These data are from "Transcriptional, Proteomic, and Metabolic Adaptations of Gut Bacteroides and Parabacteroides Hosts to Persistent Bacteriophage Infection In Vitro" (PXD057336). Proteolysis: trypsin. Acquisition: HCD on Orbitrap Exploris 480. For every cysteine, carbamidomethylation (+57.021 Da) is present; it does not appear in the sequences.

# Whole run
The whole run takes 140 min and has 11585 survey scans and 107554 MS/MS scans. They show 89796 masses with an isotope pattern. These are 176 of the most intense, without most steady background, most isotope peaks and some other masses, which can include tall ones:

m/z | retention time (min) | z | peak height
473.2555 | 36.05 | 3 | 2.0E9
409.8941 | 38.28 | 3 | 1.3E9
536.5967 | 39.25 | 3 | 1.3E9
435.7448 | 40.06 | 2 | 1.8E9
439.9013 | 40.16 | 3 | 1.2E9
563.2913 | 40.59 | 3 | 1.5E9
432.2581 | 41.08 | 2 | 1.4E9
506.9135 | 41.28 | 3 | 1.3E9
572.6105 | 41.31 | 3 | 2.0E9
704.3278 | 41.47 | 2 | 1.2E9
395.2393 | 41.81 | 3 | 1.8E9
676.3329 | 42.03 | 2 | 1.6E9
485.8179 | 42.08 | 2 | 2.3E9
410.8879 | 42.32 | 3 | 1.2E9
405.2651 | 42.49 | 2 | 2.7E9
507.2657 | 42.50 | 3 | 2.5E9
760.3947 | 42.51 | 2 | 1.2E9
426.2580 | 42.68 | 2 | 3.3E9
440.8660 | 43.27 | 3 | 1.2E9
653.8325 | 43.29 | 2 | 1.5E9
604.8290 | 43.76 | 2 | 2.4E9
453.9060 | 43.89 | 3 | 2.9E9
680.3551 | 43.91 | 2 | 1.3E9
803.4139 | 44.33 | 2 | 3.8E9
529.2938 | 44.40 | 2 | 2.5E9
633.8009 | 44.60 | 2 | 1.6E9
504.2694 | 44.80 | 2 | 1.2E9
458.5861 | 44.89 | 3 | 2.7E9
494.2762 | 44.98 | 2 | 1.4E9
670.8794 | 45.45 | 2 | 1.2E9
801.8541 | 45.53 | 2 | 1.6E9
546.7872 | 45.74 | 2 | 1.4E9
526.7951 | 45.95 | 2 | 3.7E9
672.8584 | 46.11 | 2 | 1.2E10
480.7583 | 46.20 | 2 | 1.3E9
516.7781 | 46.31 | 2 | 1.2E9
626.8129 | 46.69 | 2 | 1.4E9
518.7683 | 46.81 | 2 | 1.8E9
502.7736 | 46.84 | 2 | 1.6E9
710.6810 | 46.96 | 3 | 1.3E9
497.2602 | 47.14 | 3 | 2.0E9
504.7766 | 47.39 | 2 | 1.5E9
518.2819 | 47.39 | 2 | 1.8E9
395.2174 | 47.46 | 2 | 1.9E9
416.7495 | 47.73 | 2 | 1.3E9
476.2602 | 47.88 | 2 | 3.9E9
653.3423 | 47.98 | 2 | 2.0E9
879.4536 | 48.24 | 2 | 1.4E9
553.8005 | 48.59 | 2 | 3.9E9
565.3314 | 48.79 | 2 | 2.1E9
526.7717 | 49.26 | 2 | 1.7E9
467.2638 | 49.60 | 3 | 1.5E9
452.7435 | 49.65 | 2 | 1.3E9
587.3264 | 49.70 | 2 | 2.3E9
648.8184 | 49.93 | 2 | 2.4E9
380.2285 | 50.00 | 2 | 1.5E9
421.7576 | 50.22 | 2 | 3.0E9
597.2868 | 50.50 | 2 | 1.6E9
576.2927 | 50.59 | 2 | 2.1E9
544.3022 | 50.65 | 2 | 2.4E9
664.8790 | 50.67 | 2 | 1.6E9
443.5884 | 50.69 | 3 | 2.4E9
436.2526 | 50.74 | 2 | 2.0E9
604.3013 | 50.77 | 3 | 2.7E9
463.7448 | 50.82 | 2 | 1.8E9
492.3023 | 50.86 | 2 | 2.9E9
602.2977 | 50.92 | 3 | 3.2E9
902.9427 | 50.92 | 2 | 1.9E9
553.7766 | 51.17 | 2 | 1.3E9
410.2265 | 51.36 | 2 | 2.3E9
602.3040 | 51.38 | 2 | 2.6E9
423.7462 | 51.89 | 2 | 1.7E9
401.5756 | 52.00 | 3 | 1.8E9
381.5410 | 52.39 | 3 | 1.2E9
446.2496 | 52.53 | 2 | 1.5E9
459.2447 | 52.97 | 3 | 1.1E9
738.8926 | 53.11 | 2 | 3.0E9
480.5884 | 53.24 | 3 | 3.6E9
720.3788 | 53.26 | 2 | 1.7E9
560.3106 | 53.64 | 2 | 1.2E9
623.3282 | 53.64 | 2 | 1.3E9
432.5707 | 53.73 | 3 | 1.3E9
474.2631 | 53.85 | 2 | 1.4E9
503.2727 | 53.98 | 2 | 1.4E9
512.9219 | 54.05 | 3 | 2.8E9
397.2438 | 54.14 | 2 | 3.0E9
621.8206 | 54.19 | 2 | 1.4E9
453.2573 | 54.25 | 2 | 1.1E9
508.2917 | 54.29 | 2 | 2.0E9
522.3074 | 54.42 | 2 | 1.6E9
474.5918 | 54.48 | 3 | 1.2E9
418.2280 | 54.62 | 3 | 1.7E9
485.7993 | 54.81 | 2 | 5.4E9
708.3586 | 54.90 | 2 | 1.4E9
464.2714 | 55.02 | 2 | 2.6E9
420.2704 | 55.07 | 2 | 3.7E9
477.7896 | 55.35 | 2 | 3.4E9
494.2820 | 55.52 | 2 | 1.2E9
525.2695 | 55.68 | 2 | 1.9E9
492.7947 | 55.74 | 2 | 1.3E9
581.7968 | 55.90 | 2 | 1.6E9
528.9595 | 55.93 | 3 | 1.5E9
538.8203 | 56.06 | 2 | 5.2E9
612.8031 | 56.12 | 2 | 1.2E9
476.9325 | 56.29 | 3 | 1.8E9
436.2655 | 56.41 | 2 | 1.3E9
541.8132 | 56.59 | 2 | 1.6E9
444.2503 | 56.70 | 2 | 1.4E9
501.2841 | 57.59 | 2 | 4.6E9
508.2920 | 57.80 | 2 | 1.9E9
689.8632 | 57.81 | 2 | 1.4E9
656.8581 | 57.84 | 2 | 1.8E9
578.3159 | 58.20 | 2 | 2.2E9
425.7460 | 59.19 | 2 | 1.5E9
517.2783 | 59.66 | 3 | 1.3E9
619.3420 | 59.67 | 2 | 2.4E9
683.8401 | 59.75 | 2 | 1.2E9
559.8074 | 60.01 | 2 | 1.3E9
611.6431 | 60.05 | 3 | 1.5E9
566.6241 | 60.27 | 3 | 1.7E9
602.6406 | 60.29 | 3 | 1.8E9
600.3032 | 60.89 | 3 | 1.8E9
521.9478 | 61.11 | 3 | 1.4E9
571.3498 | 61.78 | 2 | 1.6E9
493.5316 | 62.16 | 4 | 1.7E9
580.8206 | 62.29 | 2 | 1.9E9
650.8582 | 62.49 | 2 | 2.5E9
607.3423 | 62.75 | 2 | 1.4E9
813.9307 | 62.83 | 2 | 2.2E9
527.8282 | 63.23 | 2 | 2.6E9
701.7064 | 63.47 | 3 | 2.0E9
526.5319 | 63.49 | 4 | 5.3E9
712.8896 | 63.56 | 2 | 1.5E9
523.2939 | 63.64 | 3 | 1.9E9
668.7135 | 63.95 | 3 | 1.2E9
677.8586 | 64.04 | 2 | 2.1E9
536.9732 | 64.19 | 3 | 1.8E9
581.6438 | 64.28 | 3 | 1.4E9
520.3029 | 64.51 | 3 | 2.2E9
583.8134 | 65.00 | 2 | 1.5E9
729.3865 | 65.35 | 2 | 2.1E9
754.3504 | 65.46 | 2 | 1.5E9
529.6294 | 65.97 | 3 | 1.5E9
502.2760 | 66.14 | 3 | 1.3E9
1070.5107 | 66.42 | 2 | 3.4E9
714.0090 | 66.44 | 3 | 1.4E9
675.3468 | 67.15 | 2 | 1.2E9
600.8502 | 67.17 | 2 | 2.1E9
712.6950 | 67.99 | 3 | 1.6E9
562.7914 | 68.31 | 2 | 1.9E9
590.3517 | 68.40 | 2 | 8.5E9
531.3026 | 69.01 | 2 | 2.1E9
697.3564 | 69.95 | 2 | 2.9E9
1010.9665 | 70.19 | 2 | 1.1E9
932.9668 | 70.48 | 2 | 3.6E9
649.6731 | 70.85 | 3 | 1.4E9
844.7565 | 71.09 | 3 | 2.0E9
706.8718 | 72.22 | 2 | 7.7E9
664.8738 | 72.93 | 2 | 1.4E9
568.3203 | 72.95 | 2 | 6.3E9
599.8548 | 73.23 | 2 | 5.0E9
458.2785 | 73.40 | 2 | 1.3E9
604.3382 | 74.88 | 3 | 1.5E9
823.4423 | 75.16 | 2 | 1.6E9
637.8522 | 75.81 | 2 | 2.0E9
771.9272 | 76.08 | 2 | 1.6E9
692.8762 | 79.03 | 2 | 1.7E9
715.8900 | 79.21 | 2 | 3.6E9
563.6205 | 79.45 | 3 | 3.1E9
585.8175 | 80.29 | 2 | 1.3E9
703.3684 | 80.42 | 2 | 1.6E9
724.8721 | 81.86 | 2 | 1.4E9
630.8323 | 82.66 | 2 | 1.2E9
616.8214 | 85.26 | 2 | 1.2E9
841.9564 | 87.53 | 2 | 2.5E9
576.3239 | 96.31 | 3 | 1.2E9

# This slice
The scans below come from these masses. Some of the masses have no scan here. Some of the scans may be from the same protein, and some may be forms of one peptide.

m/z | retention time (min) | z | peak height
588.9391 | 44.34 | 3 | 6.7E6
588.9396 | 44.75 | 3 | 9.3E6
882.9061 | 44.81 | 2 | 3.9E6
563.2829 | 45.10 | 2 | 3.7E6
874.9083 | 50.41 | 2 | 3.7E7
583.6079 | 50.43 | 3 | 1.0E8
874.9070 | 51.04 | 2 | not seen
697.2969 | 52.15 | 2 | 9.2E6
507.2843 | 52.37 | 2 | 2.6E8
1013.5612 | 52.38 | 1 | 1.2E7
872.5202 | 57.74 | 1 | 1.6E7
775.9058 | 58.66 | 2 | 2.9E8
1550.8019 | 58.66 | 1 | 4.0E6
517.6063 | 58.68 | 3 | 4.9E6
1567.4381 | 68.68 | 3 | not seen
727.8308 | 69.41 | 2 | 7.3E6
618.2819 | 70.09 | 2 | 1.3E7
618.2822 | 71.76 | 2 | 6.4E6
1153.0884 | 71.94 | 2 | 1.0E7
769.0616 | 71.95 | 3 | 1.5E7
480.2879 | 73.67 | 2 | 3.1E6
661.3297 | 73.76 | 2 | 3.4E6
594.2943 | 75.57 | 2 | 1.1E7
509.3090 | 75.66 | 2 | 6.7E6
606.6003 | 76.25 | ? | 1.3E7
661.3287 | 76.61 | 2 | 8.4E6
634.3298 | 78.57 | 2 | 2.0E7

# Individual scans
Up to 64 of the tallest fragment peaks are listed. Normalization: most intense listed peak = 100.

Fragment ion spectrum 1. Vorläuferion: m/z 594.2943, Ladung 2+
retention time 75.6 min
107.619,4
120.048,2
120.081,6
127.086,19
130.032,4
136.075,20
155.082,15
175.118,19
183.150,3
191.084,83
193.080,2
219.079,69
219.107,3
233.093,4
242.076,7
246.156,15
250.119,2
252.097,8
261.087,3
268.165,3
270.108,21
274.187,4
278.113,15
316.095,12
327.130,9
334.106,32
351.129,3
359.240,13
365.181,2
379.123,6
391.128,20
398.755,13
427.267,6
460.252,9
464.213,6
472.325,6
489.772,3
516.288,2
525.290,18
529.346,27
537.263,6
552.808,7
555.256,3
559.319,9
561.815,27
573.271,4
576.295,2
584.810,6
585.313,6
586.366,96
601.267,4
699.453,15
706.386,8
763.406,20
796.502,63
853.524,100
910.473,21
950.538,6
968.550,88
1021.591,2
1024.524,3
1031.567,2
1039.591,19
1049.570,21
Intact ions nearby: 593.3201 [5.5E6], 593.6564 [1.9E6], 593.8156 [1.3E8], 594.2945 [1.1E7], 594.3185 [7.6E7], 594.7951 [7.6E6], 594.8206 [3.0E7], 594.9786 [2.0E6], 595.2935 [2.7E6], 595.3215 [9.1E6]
Top candidate: YNFGFVGEVR 0.90
Protein: Calx-beta domain-containing protein (DWZ95_06085, A0A415NCM9, Bacteroides intestinalis)
Interpreted peaks: 120.081 (immonium F), 136.075 (immonium Y), 175.118 (y1), 250.119 (a2), 261.087 (b2-NH3), 274.187 (y2), 278.113 (b2), 460.252 (y4), 559.319 (y5), 706.386 (y6), 763.406 (y7), 910.473 (y8), 1024.524 (y9)
Probable second peptide in the scan: M[Oxidation]ADGPLGGLLAR/2 at m/z 593.82, with 219.079 (b2), 246.156 (y2), 334.106 (b3), 359.240 (y3), 391.128 (b4), 472.325 (y4), 529.346 (y5), 586.366 (y6), 601.267 (b6), 699.453 (y7), 796.502 (y8), 853.524 (y9), 968.550 (y10), 1039.591 (y11)

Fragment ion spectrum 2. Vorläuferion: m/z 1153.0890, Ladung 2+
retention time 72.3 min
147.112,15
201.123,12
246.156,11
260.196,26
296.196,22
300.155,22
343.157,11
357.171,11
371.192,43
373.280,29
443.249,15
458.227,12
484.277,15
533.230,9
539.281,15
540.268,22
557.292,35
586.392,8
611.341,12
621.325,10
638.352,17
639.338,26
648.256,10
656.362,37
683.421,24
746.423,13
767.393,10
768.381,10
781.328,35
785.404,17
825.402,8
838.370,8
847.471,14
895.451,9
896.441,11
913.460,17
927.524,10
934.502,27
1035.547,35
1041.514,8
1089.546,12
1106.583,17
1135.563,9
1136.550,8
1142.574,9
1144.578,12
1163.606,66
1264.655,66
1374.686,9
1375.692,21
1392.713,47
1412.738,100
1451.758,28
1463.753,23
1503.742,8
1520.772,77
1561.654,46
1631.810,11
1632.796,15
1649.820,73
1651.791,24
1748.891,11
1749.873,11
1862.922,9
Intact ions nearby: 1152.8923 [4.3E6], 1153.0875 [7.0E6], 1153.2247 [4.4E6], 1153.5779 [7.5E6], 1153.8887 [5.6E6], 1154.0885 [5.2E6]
Top candidate: VTIENVEGAQTGATSTCNVILK 0.99
Protein: Calx-beta domain-containing protein (DWZ95_06085, A0A415NCM9, Bacteroides intestinalis)
Interpreted peaks: 147.112 (y1), 201.123 (b2), 260.196 (y2), 296.196 (b3-H2O), 373.280 (y3), 443.249 (b4), 458.227 (int TIEN), 539.281 (b5-H2O), 540.268 (b5-NH3), 557.292 (b5), 586.392 (y5), 638.352 (b6-H2O), 639.338 (b6-NH3), 656.362 (b6), 746.423 (y6), 767.393 (b7-H2O), 768.381 (b7-NH3), 785.404 (b7), 847.471 (y7), 895.451 (b9-H2O), 896.441 (b9-NH3), 913.460 (b9), 934.502 (y8), 1035.547 (y9), 1041.514 (b10), 1106.583 (y10), 1142.574 (b11), 1144.578 (prec-NH3++), 1163.606 (y11), 1264.655 (y12), 1375.692 (y13-NH3), 1392.713 (y13), 1463.753 (y14), 1503.742 (y15-NH3), 1520.772 (y15), 1631.810 (y16-H2O), 1632.796 (y16-NH3), 1649.820 (y16), 1748.891 (y17), 1862.922 (y18)

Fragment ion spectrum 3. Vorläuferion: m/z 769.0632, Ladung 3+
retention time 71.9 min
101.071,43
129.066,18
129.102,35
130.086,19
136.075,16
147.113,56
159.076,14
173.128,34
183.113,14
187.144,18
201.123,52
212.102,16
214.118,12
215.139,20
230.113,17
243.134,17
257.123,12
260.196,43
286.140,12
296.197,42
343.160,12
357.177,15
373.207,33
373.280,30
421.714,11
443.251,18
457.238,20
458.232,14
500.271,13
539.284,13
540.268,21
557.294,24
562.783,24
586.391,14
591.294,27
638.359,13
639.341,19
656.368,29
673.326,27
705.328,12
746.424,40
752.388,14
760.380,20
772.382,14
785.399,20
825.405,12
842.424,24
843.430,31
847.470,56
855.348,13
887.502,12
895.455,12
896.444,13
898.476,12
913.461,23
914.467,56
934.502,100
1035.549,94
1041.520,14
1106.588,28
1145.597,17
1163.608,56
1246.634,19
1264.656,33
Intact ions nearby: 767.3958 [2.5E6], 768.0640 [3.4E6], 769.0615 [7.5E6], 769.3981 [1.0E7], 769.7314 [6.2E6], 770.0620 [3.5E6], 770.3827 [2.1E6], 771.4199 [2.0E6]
The same neutral mass as scan 2, at another charge and at about the same time. Shared peaks include that scan's y5, y6, y7, y8, y9, y10, y11 and y12.
Top candidate: VTIENVEGAQTGATSTCNVILK 0.99
Protein: Calx-beta domain-containing protein (DWZ95_06085, A0A415NCM9, Bacteroides intestinalis)
Interpreted peaks: 101.071 (immonium Q), 129.066 (int GA), 129.102 (y1-H2O), 130.086 (y1-NH3), 147.113 (y1), 159.076 (int TG), 173.128 (a2), 183.113 (b2-H2O), 187.144 (y3++), 201.123 (b2), 212.102 (int QT-H2O), 214.118 (int NV), 215.139 (int TI), 230.113 (int QT), 243.134 (int IE), 257.123 (int GAQ), 260.196 (y2), 286.140 (int VEG), 296.197 (b3-H2O), 343.160 (int ENV), 357.177 (int IEN), 373.280 (y3), 443.251 (b4), 539.284 (b5-H2O), 540.268 (b5-NH3), 557.294 (b5), 586.391 (y5), 746.424 (y6), 785.399 (b7), 825.405 (y16++), 842.424 (b8), 847.470 (y7), 895.455 (b9-H2O), 913.461 (b9), 934.502 (y8), 1035.549 (y9), 1041.520 (b10), 1106.588 (y10), 1145.597 (y11-H2O), 1163.608 (y11), 1246.634 (y12-H2O), 1264.656 (y12)
Probable second peptide in the scan: VDSYGSM[Oxidation]VPINNVAAVNTPDAR/3 at m/z 769.37, with 458.232 (y4), 673.326 (y6), 843.430 (y8), 855.348 (b8), 914.467 (y9)

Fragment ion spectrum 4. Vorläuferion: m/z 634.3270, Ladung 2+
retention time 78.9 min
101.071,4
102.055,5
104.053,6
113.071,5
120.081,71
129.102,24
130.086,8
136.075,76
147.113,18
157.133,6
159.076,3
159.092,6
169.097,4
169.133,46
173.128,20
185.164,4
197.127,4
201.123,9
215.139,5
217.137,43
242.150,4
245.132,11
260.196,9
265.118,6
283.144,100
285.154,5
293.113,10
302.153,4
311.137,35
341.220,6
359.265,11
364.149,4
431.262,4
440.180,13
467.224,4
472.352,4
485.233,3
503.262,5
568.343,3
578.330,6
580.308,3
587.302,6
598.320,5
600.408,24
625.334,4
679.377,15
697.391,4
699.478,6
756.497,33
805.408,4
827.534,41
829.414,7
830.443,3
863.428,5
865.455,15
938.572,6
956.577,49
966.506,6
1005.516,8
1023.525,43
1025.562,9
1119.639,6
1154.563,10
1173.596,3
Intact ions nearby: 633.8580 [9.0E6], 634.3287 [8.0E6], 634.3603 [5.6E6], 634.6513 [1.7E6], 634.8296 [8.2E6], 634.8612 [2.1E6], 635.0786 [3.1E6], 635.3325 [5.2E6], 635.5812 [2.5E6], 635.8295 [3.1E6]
Top candidate: LMGTWTFNAVK 0.99
Protein: Calx-beta domain-containing protein (DWZ95_06085, A0A415NCM9, Bacteroides intestinalis)
Interpreted peaks: 104.053 (immonium M), 120.081 (immonium F), 129.102 (y1-H2O), 130.086 (y1-NH3), 147.113 (y1), 159.092 (immonium W), 217.137 (a2), 245.132 (b2), 285.154 (int NAV), 302.153 (b3), 431.262 (y4), 503.262 (y9-H2O++), 578.330 (y5), 679.377 (y6), 865.455 (y7), 966.506 (y8), 1005.516 (y9-H2O), 1023.525 (y9), 1154.563 (y10)
Probable second peptide in the scan: FYEAGVGAIVLK/2 at m/z 633.86, with 260.196 (y2), 311.137 (b2), 359.265 (y3), 440.180 (b3), 472.352 (y4), 600.408 (y6), 699.478 (y7), 756.497 (y8), 827.534 (y9), 956.577 (y10), 1119.639 (y11)

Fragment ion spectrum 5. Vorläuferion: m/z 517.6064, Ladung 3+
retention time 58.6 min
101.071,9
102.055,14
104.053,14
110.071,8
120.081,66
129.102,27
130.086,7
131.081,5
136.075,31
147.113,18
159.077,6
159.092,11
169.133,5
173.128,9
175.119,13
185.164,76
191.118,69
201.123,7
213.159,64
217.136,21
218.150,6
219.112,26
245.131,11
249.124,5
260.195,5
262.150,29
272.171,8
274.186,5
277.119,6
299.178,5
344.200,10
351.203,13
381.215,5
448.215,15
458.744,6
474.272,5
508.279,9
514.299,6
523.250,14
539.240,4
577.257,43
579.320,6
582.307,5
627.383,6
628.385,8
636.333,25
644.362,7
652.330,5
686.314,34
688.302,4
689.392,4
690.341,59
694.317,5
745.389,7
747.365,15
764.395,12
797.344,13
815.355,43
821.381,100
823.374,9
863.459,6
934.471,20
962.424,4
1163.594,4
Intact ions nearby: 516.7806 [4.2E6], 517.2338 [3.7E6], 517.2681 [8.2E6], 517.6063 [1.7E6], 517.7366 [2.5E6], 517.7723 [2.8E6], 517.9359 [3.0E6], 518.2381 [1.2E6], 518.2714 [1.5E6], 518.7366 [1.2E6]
Top candidate: ASETLSVVQGPTYAK 0.90
Protein: Calx-beta domain-containing protein (DWZ95_06085, A0A415NCM9, Bacteroides intestinalis)
Interpreted peaks: 101.071 (immonium Q), 102.055 (immonium E), 129.102 (y1-H2O), 130.086 (y1-NH3), 131.081 (a2), 136.075 (immonium Y), 147.113 (y1), 159.077 (b2), 201.123 (y2-NH3), 218.150 (y2), 381.215 (y3), 579.320 (y5), 636.333 (y6), 747.365 (y7-NH3), 764.395 (y7), 863.459 (y8)
Probable second peptide in the scan: VLMLEADSR/2 at m/z 517.27, with 175.119 (y1), 213.159 (b2), 262.150 (y2), 344.200 (b3), 448.215 (y4), 577.257 (y5), 690.341 (y6), 821.381 (y7), 934.471 (y8)

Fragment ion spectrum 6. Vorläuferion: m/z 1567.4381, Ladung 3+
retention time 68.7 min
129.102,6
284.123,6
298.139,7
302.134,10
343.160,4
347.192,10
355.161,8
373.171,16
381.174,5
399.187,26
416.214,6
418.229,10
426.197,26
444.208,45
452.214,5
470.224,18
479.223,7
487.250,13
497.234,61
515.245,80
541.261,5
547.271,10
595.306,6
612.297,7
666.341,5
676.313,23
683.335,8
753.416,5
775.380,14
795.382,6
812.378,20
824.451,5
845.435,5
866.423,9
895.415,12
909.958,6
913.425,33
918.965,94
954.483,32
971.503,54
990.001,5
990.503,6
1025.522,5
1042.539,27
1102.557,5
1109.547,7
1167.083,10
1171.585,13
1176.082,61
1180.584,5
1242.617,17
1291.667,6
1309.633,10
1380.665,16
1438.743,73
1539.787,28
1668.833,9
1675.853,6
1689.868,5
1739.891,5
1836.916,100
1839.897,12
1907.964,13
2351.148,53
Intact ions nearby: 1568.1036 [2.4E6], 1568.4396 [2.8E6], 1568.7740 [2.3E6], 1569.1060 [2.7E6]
Top candidate: unknown

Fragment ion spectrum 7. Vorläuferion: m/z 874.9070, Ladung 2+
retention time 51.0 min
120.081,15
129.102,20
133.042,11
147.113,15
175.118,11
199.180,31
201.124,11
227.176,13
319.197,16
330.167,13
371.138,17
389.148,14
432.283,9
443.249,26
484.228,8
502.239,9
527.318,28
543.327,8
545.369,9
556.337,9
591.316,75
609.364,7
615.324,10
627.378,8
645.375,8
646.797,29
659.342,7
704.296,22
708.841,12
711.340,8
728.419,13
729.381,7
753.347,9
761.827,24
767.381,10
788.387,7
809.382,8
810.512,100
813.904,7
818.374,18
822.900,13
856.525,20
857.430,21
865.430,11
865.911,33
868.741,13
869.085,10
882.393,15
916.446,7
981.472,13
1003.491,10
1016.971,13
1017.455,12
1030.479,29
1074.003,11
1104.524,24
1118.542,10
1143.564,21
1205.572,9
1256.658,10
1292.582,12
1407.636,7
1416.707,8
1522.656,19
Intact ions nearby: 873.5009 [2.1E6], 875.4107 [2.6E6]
Top candidate: LLDDGMTENDDRNLK 0.99
Protein: Calx-beta domain-containing protein (DWZ95_06085, A0A415NCM9, Bacteroides intestinalis)
Interpreted peaks: 129.102 (y1-H2O), 147.113 (y1), 199.180 (a2), 227.176 (b2), 502.239 (y8++), 645.375 (y5), 646.797 (y11++), 761.827 (y13++), 818.374 (y14++), 865.911 (prec-H2O++), 1003.491 (y8), 1104.524 (y9), 1292.582 (y11), 1407.636 (y12), 1522.656 (y13)

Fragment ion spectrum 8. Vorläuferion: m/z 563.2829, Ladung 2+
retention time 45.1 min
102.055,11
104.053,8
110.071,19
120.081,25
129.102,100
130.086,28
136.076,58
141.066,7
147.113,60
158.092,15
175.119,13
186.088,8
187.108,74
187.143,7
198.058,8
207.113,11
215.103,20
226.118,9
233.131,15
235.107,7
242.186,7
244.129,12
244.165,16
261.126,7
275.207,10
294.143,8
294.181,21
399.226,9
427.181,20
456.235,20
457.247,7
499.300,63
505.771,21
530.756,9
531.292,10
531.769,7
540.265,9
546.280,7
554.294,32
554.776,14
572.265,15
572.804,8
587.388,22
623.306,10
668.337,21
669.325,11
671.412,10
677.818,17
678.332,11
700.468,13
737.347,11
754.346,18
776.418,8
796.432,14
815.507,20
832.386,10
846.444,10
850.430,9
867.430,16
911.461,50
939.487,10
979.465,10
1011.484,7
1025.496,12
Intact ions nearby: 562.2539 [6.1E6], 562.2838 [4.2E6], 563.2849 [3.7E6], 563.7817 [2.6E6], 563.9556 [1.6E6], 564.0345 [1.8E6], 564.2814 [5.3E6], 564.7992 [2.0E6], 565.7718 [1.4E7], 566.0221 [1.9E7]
Top candidate: DVDKNPYFK 0.99
Protein: Calx-beta domain-containing protein (DWZ95_06085, A0A415NCM9, Bacteroides intestinalis)
Interpreted peaks: 120.081 (immonium F), 129.102 (y1-H2O), 130.086 (y1-NH3), 136.076 (immonium Y), 147.113 (y1), 187.108 (a2), 215.103 (b2), 244.129 (int DK), 261.126 (int PY), 294.181 (y2), 456.235 (y7++), 457.247 (y3), 505.771 (y8++), 554.294 (y4), 554.776 (prec-NH3++), 572.265 (b5), 668.337 (y5), 669.325 (b6), 796.432 (y6), 832.386 (b7), 911.461 (y7), 979.465 (b8)

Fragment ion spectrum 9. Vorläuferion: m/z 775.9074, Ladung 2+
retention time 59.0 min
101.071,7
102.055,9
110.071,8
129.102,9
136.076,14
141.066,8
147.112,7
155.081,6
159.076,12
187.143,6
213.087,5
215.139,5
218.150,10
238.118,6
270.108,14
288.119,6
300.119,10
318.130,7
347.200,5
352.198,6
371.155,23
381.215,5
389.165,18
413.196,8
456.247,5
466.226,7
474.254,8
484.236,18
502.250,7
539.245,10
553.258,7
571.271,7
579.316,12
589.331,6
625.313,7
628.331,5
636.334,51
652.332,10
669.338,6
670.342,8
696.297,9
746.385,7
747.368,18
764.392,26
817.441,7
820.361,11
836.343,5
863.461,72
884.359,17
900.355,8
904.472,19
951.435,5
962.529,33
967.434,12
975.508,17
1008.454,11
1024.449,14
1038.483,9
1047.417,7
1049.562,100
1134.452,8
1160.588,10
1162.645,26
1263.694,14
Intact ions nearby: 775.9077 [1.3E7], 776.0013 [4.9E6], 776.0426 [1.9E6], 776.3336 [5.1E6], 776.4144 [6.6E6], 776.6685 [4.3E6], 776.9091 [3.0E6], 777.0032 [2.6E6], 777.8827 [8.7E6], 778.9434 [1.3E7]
Same neutral mass as scan 5, in a different charge state and at about the same time. Recurring here: scan 5's b2, y1, y2, y3, y5, y6, y7 and y8.
Top candidate: ASETLSVVQGPTYAK 0.99
Protein: Calx-beta domain-containing protein (DWZ95_06085, A0A415NCM9, Bacteroides intestinalis)
Interpreted peaks: 101.071 (immonium Q), 102.055 (immonium E), 129.102 (y1-H2O), 136.076 (immonium Y), 141.066 (b2-H2O), 147.112 (y1), 155.081 (int GP), 159.076 (b2), 218.150 (y2), 270.108 (b3-H2O), 288.119 (b3), 300.119 (int SET-H2O), 318.130 (int SET), 371.155 (b4-H2O), 381.215 (y3), 389.165 (b4), 474.254 (a5), 484.236 (b5-H2O), 502.250 (b5), 571.271 (b6-H2O), 579.316 (y5), 636.334 (y6), 670.342 (b7-H2O), 746.385 (y7-H2O), 747.368 (y7-NH3), 764.392 (y7), 863.461 (y8), 962.529 (y9), 1049.562 (y10), 1162.645 (y11), 1263.694 (y12)
Probable second peptide in the scan: TLHPDNM[Oxidation]AAGPASYGMTDTM[Oxidation]GR/3 at m/z 776.00, with 215.139 (b2), 352.198 (b3), 696.297 (y6), 884.359 (y8), 967.434 (b9), 1024.449 (b10), 1047.417 (y9), 1134.452 (y10)

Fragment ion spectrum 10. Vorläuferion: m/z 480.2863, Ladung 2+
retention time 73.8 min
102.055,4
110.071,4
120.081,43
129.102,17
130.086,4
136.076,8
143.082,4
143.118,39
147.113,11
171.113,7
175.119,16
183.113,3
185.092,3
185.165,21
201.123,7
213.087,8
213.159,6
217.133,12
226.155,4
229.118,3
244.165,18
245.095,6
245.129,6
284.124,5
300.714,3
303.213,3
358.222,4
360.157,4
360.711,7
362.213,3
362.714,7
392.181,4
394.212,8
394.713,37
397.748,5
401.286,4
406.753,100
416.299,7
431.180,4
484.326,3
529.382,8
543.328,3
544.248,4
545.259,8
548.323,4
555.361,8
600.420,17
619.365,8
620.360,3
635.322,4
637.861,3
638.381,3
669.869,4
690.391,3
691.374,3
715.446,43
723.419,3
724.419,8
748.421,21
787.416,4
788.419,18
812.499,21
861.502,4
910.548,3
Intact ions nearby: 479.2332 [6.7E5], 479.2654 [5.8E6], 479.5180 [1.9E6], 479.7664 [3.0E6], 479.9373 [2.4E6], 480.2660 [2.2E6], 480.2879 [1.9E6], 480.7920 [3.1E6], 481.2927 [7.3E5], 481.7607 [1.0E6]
Top candidate: no reliable match

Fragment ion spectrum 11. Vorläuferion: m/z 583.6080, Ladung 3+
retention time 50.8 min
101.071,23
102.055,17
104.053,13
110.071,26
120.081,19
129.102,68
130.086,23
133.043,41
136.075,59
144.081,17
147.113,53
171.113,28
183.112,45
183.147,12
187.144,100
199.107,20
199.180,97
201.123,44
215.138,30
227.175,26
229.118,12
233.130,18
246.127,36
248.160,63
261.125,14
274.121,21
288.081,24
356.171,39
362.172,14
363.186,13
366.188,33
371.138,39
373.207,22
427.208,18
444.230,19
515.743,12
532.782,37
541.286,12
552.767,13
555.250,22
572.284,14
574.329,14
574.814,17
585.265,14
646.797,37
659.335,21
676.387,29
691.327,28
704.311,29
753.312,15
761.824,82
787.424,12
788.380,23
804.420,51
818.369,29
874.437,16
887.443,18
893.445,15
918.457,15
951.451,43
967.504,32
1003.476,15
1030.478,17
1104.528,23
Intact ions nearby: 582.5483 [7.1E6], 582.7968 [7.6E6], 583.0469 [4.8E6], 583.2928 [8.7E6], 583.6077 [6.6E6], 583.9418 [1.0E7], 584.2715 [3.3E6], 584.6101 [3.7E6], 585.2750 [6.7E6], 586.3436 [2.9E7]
Same neutral mass as scan 7, in a different charge state and at about the same time. Recurring here: scan 7's b2, y1, y8, y9, y11++, y13++ and y14++.
Top candidate: LLDDGMTENDDRNLK 0.99
Protein: Calx-beta domain-containing protein (DWZ95_06085, A0A415NCM9, Bacteroides intestinalis)
Interpreted peaks: 102.055 (immonium E), 104.053 (immonium M), 129.102 (y1-H2O), 130.086 (y1-NH3), 147.113 (y1), 199.180 (a2), 227.175 (b2), 288.081 (int DDG), 552.767 (y9++), 646.797 (y11++), 704.311 (y12++), 753.312 (y13-NH3++), 761.824 (y13++), 818.369 (y14++), 874.437 (y7), 1003.476 (y8), 1104.528 (y9)

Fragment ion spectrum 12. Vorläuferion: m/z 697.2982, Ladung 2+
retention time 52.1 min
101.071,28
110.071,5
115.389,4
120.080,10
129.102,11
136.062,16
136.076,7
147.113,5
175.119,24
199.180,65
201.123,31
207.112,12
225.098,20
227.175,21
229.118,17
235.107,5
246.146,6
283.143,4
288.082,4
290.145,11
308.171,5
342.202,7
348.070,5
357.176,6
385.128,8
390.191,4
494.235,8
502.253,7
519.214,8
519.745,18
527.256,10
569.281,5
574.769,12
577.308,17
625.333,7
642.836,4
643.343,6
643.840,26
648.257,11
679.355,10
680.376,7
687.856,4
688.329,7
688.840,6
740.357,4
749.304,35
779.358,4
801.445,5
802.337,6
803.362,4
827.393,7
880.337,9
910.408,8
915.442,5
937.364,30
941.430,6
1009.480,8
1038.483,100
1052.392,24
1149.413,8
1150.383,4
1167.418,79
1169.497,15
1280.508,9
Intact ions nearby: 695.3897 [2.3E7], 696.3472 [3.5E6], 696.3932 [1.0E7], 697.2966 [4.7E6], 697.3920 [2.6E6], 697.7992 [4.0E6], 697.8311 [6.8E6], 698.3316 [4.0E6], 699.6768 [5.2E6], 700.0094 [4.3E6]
Relative to scan 7, the neutral mass is about 355.22 Da lighter. Shared peaks include that scan's b2. Moved by the same mass: scan 7's y9 to 749.304 (y6 here), y11 to 937.364 (y8 here), y13 to 1167.418 (y10 here).
Top candidate: LLDDGMTENDDR 0.99
Protein: Calx-beta domain-containing protein (DWZ95_06085, A0A415NCM9, Bacteroides intestinalis)
Interpreted peaks: 175.119 (y1), 199.180 (a2), 227.175 (b2), 288.082 (int DDG), 290.145 (y2), 342.202 (b3), 519.214 (y4), 648.257 (y5), 749.304 (y6), 880.337 (y7), 937.364 (y8), 1052.392 (y9), 1149.413 (y10-H2O), 1150.383 (y10-NH3), 1167.418 (y10), 1280.508 (y11)
Probable second peptide in the scan: DLQPNSDSYTVR/2 at m/z 697.83, with 229.118 (b2), 357.176 (b3), 625.333 (y5), 740.357 (y6), 827.393 (y7), 941.430 (y8), 1038.483 (y9)

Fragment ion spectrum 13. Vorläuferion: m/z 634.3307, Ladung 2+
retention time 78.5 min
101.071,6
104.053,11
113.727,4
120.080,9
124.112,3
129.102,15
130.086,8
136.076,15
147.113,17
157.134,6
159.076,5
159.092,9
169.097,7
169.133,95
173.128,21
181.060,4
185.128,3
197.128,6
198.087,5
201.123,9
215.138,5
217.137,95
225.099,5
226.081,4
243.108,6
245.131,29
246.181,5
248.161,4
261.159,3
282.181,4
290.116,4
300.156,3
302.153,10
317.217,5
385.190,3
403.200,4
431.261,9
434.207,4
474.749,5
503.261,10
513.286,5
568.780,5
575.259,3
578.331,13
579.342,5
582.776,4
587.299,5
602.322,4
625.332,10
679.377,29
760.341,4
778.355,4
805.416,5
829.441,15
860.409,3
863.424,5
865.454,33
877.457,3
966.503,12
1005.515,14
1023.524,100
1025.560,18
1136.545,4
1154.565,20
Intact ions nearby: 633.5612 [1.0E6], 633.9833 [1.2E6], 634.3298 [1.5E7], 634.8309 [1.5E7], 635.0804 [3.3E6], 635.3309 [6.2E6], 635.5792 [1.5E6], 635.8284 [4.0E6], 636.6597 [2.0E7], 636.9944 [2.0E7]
The same precursor as scan 4 and at about the same time. The peaks in common include that scan's y1, y4, y5, y6, y7, y8, y9 and y10.
Top candidate: LMGTWTFNAVK 0.99
Protein: Calx-beta domain-containing protein (DWZ95_06085, A0A415NCM9, Bacteroides intestinalis)
Interpreted peaks: 104.053 (immonium M), 120.080 (immonium F), 129.102 (y1-H2O), 130.086 (y1-NH3), 147.113 (y1), 159.076 (int GT), 159.092 (immonium W), 217.137 (a2), 245.131 (b2), 246.181 (y2), 290.116 (int MGT), 302.153 (b3), 317.217 (y3), 385.190 (b4-H2O), 403.200 (b4), 431.261 (y4), 474.749 (y8-H2O++), 503.261 (y9-H2O++), 568.780 (y10-H2O++), 578.331 (y5), 679.377 (y6), 865.454 (y7), 966.503 (y8), 1005.515 (y9-H2O), 1023.524 (y9), 1136.545 (y10-H2O), 1154.565 (y10)

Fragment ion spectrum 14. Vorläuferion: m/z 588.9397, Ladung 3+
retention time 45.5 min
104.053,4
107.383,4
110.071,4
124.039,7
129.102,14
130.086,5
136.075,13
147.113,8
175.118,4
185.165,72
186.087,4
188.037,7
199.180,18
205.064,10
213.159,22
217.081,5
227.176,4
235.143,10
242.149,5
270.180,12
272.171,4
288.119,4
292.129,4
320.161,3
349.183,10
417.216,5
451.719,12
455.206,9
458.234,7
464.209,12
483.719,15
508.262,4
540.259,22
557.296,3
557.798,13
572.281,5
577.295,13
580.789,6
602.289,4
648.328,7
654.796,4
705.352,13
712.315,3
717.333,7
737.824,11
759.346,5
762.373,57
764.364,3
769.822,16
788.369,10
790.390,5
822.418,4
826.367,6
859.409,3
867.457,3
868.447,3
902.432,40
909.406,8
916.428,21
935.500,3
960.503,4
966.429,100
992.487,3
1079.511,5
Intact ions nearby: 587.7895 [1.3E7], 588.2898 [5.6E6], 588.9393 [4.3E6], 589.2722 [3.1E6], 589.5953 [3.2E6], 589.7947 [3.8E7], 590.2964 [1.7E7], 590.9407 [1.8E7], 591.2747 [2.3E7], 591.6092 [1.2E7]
Relative to scan 11, this peptide measures about 16.00 Da heavier. Shared peaks include scan 11's b2 and y1. Moved by the same mass, divided by the ion's charge: that scan's y11++ to 654.796, y12++ to 712.315, y13++ to 769.822, y14++ to 826.367.
Top candidate: LLDDGM[Oxidation]TENDDRNLK 0.90
Protein: Calx-beta domain-containing protein (DWZ95_06085, A0A415NCM9, Bacteroides intestinalis)
Interpreted peaks: 104.053 (immonium M), 129.102 (y1-H2O), 130.086 (y1-NH3), 147.113 (y1), 199.180 (a2), 227.176 (b2), 654.796 (y11++), 712.315 (y12++), 737.824 (y13-CH4SO++), 769.822 (y13++), 826.367 (y14++)
Probable second peptide in the scan: VIGM[Oxidation]GGALDSSR/2 at m/z 589.79, with 175.118 (y1), 213.159 (b2), 270.180 (b3), 349.183 (y3), 417.216 (b4), 464.209 (y4), 577.295 (y5), 648.328 (y6), 705.352 (y7), 762.373 (y8), 909.406 (y9), 966.429 (y10), 1079.511 (y11)

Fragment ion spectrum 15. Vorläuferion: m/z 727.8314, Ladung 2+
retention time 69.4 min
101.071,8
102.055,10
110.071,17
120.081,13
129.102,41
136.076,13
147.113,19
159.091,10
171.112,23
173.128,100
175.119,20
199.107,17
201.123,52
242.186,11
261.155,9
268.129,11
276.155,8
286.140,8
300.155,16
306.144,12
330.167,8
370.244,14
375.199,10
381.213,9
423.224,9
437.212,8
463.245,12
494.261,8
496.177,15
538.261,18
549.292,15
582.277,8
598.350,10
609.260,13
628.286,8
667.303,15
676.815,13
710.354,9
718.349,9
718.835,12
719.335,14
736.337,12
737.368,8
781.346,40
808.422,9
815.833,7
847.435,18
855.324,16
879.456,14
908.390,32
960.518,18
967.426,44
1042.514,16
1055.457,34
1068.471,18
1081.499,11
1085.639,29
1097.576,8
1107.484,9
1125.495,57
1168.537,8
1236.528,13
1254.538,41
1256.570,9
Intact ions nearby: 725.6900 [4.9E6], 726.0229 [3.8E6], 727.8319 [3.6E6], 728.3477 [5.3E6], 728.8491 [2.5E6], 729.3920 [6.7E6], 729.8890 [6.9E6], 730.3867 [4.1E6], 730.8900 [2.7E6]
Top candidate: SLEGTWNETFDR 0.99
Protein: Calx-beta domain-containing protein (DWZ95_06085, A0A415NCM9, Bacteroides intestinalis)
Interpreted peaks: 102.055 (immonium E), 120.081 (immonium F), 159.091 (immonium W), 173.128 (a2), 175.119 (y1), 201.123 (b2), 300.155 (int LEG), 330.167 (b3), 437.212 (y3), 538.261 (y4), 667.303 (y5), 781.346 (y6), 967.426 (y7), 1068.471 (y8), 1107.484 (y9-H2O), 1125.495 (y9), 1236.528 (y10-H2O), 1254.538 (y10)
Probable second peptide in the scan: DNEHLMDLLNNK/2 at m/z 728.35, with 147.113 (y1), 261.155 (y2), 375.199 (y3), 496.177 (b4), 609.260 (b5), 847.435 (y7), 855.324 (b7), 960.518 (y8), 1081.499 (b9), 1097.576 (y9)

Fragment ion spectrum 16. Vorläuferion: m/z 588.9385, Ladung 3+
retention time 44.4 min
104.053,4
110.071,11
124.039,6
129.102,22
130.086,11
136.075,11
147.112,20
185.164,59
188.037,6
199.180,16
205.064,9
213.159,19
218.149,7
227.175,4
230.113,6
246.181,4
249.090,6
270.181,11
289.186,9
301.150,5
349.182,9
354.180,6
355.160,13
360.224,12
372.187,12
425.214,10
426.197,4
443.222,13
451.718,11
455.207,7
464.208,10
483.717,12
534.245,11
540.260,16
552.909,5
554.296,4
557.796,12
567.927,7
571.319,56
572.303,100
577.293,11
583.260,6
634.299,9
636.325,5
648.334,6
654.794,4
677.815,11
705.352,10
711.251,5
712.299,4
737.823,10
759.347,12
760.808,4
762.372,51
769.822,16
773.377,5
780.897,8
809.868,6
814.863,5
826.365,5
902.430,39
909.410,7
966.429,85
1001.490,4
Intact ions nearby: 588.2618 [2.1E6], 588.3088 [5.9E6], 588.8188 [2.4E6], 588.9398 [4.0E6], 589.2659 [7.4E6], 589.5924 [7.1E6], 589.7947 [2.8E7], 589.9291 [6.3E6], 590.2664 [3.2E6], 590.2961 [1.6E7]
Same precursor as scan 14. The peaks in common include that scan's b2, y1, y11++, y13++ and y14++.
Top candidate: LLDDGM[Oxidation]TENDDRNLK 0.90
Protein: Calx-beta domain-containing protein (DWZ95_06085, A0A415NCM9, Bacteroides intestinalis)
Interpreted peaks: 104.053 (immonium M), 129.102 (y1-H2O), 130.086 (y1-NH3), 147.112 (y1), 199.180 (a2), 227.175 (b2), 372.187 (y6-NH3++), 583.260 (prec-NH3+++), 654.794 (y11++), 737.823 (y13-CH4SO++), 769.822 (y13++), 826.365 (y14++)
Probable second peptide in the scan: VIGM[Oxidation]GGALDSSR/2 at m/z 589.79, with 213.159 (b2), 270.181 (b3), 349.182 (y3), 464.208 (y4), 577.293 (y5), 648.334 (y6), 705.352 (y7), 762.372 (y8), 909.410 (y9), 966.429 (y10)

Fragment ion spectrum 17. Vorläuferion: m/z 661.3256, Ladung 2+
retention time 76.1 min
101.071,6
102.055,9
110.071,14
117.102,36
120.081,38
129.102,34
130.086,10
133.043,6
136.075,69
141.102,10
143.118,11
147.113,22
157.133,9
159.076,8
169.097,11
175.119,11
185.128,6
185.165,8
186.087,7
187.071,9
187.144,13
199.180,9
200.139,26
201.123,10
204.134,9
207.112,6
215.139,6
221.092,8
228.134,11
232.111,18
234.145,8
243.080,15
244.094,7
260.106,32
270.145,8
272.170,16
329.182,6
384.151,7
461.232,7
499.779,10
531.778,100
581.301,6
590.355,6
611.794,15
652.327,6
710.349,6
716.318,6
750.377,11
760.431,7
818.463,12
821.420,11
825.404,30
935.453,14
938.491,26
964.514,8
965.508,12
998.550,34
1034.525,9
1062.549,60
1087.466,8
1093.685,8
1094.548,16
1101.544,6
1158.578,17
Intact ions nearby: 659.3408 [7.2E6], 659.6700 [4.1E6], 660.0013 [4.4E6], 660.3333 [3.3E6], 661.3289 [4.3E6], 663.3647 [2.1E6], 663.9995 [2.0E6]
Top candidate: VCPM[Oxidation]DLTAALSK 0.99
Protein: Calx-beta domain-containing protein (DWZ95_06085, A0A415NCM9, Bacteroides intestinalis)
Interpreted peaks: 129.102 (y1-H2O), 130.086 (y1-NH3), 133.043 (immonium C(cam)), 147.113 (y1), 232.111 (a2), 234.145 (y2), 260.106 (b2), 499.779 (y10-CH4SO++), 531.778 (y10++), 590.355 (y6), 611.794 (y11++), 652.327 (prec-H2O++), 818.463 (y8), 998.550 (y10-CH4SO), 1062.549 (y10), 1158.578 (y11-CH4SO)

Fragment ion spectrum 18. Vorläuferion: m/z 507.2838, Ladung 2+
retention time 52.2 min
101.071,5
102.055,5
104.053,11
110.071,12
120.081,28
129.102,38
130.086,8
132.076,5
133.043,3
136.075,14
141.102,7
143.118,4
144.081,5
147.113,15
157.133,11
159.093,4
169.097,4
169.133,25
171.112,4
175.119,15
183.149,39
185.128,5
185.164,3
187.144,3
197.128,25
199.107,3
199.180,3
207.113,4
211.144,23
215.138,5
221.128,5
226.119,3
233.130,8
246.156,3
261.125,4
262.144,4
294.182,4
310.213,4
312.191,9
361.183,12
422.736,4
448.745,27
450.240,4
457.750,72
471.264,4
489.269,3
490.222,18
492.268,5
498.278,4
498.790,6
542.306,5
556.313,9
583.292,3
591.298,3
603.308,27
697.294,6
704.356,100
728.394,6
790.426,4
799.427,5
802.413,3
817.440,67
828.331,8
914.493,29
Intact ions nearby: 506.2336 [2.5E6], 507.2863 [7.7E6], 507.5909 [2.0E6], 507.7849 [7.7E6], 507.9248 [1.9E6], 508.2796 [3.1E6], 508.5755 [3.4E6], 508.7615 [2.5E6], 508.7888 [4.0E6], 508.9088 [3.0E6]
Top candidate: VPLTIEGER 0.99
Protein: Calx-beta domain-containing protein (DWZ95_06085, A0A415NCM9, Bacteroides intestinalis)
Interpreted peaks: 102.055 (immonium E), 169.133 (a2), 175.119 (y1), 183.149 (int PL-CO), 187.144 (int LT-CO), 197.128 (b2), 211.144 (int PL), 215.138 (int LT), 294.182 (int PLT-H2O), 310.213 (b3), 312.191 (int PLT), 361.183 (y3), 448.745 (y8-H2O++), 457.750 (y8++), 490.222 (y4), 498.278 (prec-H2O++), 603.308 (y5), 704.356 (y6), 799.427 (y7-H2O), 817.440 (y7), 914.493 (y8)

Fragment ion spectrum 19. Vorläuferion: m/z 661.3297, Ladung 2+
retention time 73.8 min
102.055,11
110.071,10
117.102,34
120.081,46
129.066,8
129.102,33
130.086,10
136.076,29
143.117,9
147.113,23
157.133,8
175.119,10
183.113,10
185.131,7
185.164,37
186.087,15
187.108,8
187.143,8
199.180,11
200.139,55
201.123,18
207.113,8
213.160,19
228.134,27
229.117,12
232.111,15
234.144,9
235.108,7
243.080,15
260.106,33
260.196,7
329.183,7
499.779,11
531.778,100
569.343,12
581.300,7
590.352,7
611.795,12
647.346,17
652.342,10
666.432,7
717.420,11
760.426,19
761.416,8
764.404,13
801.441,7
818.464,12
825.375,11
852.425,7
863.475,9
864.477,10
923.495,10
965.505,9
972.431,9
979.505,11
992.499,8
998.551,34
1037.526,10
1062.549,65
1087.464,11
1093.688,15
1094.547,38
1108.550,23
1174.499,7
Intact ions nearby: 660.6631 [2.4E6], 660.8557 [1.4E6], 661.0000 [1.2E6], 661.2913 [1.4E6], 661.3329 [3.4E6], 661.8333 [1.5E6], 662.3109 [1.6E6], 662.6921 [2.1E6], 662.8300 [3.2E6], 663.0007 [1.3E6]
Same precursor as scan 17, but 2 min earlier. Recurring here: that scan's b2, y1, y2, y6, y8, y10, y10++ and y11++.
Top candidate: VCPM[Oxidation]DLTAALSK 0.99
Protein: Calx-beta domain-containing protein (DWZ95_06085, A0A415NCM9, Bacteroides intestinalis)
Interpreted peaks: 129.102 (y1-H2O), 130.086 (y1-NH3), 147.113 (y1), 232.111 (a2), 234.144 (y2), 260.106 (b2), 499.779 (y10-CH4SO++), 531.778 (y10++), 590.352 (y6), 611.795 (y11++), 801.441 (y8-NH3), 818.464 (y8), 965.505 (y9), 998.551 (y10-CH4SO), 1062.549 (y10)

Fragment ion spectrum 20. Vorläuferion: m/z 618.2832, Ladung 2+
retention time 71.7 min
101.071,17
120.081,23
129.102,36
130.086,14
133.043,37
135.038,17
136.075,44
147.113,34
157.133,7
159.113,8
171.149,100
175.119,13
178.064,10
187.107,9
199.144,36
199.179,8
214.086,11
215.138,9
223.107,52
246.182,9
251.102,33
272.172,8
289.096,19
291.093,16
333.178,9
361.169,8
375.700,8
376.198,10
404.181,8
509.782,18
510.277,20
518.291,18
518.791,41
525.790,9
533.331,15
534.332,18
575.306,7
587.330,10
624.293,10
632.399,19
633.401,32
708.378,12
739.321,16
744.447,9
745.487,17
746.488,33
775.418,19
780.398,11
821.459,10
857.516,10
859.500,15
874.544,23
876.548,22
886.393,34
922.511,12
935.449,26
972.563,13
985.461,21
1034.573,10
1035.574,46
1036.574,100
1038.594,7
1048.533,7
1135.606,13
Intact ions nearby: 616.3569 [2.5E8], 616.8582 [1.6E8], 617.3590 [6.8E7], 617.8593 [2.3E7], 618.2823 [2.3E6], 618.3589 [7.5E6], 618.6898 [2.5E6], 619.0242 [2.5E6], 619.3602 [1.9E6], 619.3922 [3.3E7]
Top candidate: SYVFN[Deamidated]GFTDGK 0.98
Protein: Calx-beta domain-containing protein (DWZ95_06085, A0A415NCM9, Bacteroides intestinalis)
Interpreted peaks: 120.081 (immonium F), 129.102 (y1-H2O), 130.086 (y1-NH3), 136.075 (immonium Y), 147.113 (y1), 187.107 (y2-NH3), 223.107 (a2), 251.102 (b2), 624.293 (y6), 739.321 (y7), 886.393 (y8), 985.461 (y9)

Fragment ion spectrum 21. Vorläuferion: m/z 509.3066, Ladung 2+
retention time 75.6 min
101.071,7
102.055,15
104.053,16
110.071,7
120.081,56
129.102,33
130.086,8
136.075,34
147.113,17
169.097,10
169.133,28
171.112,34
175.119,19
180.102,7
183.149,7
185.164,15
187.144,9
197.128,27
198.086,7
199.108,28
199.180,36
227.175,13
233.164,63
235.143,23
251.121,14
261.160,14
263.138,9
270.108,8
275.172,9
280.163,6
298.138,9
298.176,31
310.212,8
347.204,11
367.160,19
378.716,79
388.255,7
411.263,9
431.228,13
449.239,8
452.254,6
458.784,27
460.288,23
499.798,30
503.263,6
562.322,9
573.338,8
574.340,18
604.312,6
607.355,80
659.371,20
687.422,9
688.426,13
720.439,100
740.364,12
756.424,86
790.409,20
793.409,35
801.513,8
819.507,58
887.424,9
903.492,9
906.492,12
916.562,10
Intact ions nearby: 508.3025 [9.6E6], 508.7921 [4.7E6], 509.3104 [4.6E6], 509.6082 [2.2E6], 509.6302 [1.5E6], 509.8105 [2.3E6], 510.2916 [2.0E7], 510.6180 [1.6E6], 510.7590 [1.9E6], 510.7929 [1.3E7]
Top candidate: TPVLFLTAR 0.99
Protein: Putative transcriptional regulatory protein RprY (HMPREF2531_02187, A0A139LIB2, Bacteroides intestinalis)
Interpreted peaks: 120.081 (immonium F), 171.112 (a2), 175.119 (y1), 199.108 (b2), 280.163 (b3-H2O), 298.176 (b3), 310.212 (int PVL), 347.204 (y3), 411.263 (b4), 458.784 (y8++), 460.288 (y4), 607.355 (y5), 720.439 (y6), 819.507 (y7), 916.562 (y8)
Probable second peptide in the scan: IFPGDVLGAK/2 at m/z 508.79, with 147.113 (y1), 261.160 (b2), 275.172 (y3), 388.255 (y4), 659.371 (y7), 756.424 (y8), 903.492 (y9)

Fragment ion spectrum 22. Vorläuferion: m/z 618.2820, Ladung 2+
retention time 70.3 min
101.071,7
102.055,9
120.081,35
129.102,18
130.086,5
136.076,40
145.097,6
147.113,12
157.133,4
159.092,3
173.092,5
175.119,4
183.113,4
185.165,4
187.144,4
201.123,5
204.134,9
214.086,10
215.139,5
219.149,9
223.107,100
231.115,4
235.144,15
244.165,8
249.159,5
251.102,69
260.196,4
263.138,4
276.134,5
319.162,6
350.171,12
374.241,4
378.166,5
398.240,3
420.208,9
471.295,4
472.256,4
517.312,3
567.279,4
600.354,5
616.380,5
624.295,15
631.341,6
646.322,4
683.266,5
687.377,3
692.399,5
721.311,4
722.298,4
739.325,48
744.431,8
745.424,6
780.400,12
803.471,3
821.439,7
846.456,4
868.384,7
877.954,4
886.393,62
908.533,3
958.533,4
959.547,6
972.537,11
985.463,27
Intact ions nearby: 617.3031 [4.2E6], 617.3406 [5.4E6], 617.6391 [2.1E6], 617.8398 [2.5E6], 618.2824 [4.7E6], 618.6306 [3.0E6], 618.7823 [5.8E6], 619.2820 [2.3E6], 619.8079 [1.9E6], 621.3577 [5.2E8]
Same precursor as scan 20. Recurring here: that scan's b2, y1, y6, y7, y8 and y9.
Top candidate: SYVFN[Deamidated]GFTDGK 0.99
Protein: Calx-beta domain-containing protein (DWZ95_06085, A0A415NCM9, Bacteroides intestinalis)
Interpreted peaks: 120.081 (immonium F), 129.102 (y1-H2O), 130.086 (y1-NH3), 136.076 (immonium Y), 147.113 (y1), 204.134 (y2), 223.107 (a2), 235.144 (int YV-CO), 251.102 (b2), 263.138 (int YV), 319.162 (y3), 350.171 (b3), 420.208 (y4), 567.279 (y5), 624.295 (y6), 721.311 (y7-H2O), 722.298 (y7-NH3), 739.325 (y7), 868.384 (y8-H2O), 886.393 (y8), 985.463 (y9)

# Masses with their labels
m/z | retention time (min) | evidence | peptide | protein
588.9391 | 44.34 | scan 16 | LLDDGM[Oxidation]TENDDRNLK | Calx-beta domain-containing protein (A0A415NCM9)
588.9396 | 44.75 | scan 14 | LLDDGM[Oxidation]TENDDRNLK | Calx-beta domain-containing protein (A0A415NCM9)
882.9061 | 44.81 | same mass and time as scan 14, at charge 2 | LLDDGM[Oxidation]TENDDRNLK | Calx-beta domain-containing protein (A0A415NCM9)
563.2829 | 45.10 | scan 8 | DVDKNPYFK | Calx-beta domain-containing protein (A0A415NCM9)
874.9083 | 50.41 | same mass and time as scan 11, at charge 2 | LLDDGMTENDDRNLK | Calx-beta domain-containing protein (A0A415NCM9)
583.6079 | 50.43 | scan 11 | LLDDGMTENDDRNLK | Calx-beta domain-containing protein (A0A415NCM9)
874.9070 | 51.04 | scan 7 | LLDDGMTENDDRNLK | Calx-beta domain-containing protein (A0A415NCM9)
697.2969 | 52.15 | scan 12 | LLDDGMTENDDR | Calx-beta domain-containing protein (A0A415NCM9)
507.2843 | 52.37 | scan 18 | VPLTIEGER | Calx-beta domain-containing protein (A0A415NCM9)
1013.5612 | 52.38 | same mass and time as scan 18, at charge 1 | VPLTIEGER | Calx-beta domain-containing protein (A0A415NCM9)
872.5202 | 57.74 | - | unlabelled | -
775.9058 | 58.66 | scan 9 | ASETLSVVQGPTYAK | Calx-beta domain-containing protein (A0A415NCM9)
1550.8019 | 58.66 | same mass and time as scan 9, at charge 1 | ASETLSVVQGPTYAK | Calx-beta domain-containing protein (A0A415NCM9)
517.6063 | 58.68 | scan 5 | ASETLSVVQGPTYAK | Calx-beta domain-containing protein (A0A415NCM9)
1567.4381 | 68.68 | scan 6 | unlabelled | -
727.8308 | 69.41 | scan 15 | SLEGTWNETFDR | Calx-beta domain-containing protein (A0A415NCM9)
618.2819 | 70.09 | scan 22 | SYVFN[Deamidated]GFTDGK | Calx-beta domain-containing protein (A0A415NCM9)
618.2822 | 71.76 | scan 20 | SYVFN[Deamidated]GFTDGK | Calx-beta domain-containing protein (A0A415NCM9)
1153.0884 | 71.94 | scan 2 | VTIENVEGAQTGATSTCNVILK | Calx-beta domain-containing protein (A0A415NCM9)
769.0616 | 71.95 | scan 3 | VTIENVEGAQTGATSTCNVILK | Calx-beta domain-containing protein (A0A415NCM9)
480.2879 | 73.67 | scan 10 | unlabelled | -
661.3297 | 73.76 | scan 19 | VCPM[Oxidation]DLTAALSK | Calx-beta domain-containing protein (A0A415NCM9)
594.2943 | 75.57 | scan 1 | YNFGFVGEVR | Calx-beta domain-containing protein (A0A415NCM9)
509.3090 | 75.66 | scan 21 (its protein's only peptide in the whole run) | TPVLFLTAR | Putative transcriptional regulatory protein RprY (A0A139LIB2) (rests on one peptide)
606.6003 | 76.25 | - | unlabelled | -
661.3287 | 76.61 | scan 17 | VCPM[Oxidation]DLTAALSK | Calx-beta domain-containing protein (A0A415NCM9)
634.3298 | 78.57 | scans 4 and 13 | LMGTWTFNAVK | Calx-beta domain-containing protein (A0A415NCM9)

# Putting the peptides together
- Scans 1, 2, 3, 4, 5, 7, 8, 9, 11, 12, 13, 14, 15, 16, 17, 18, 19, 20 and 22: 11 peptides of Calx-beta domain-containing protein (DWZ95_06085, A0A415NCM9, Bacteroides intestinalis). These scans cover residues 51-59, 103-159, 184-194 and 209-257 of its 291 residues.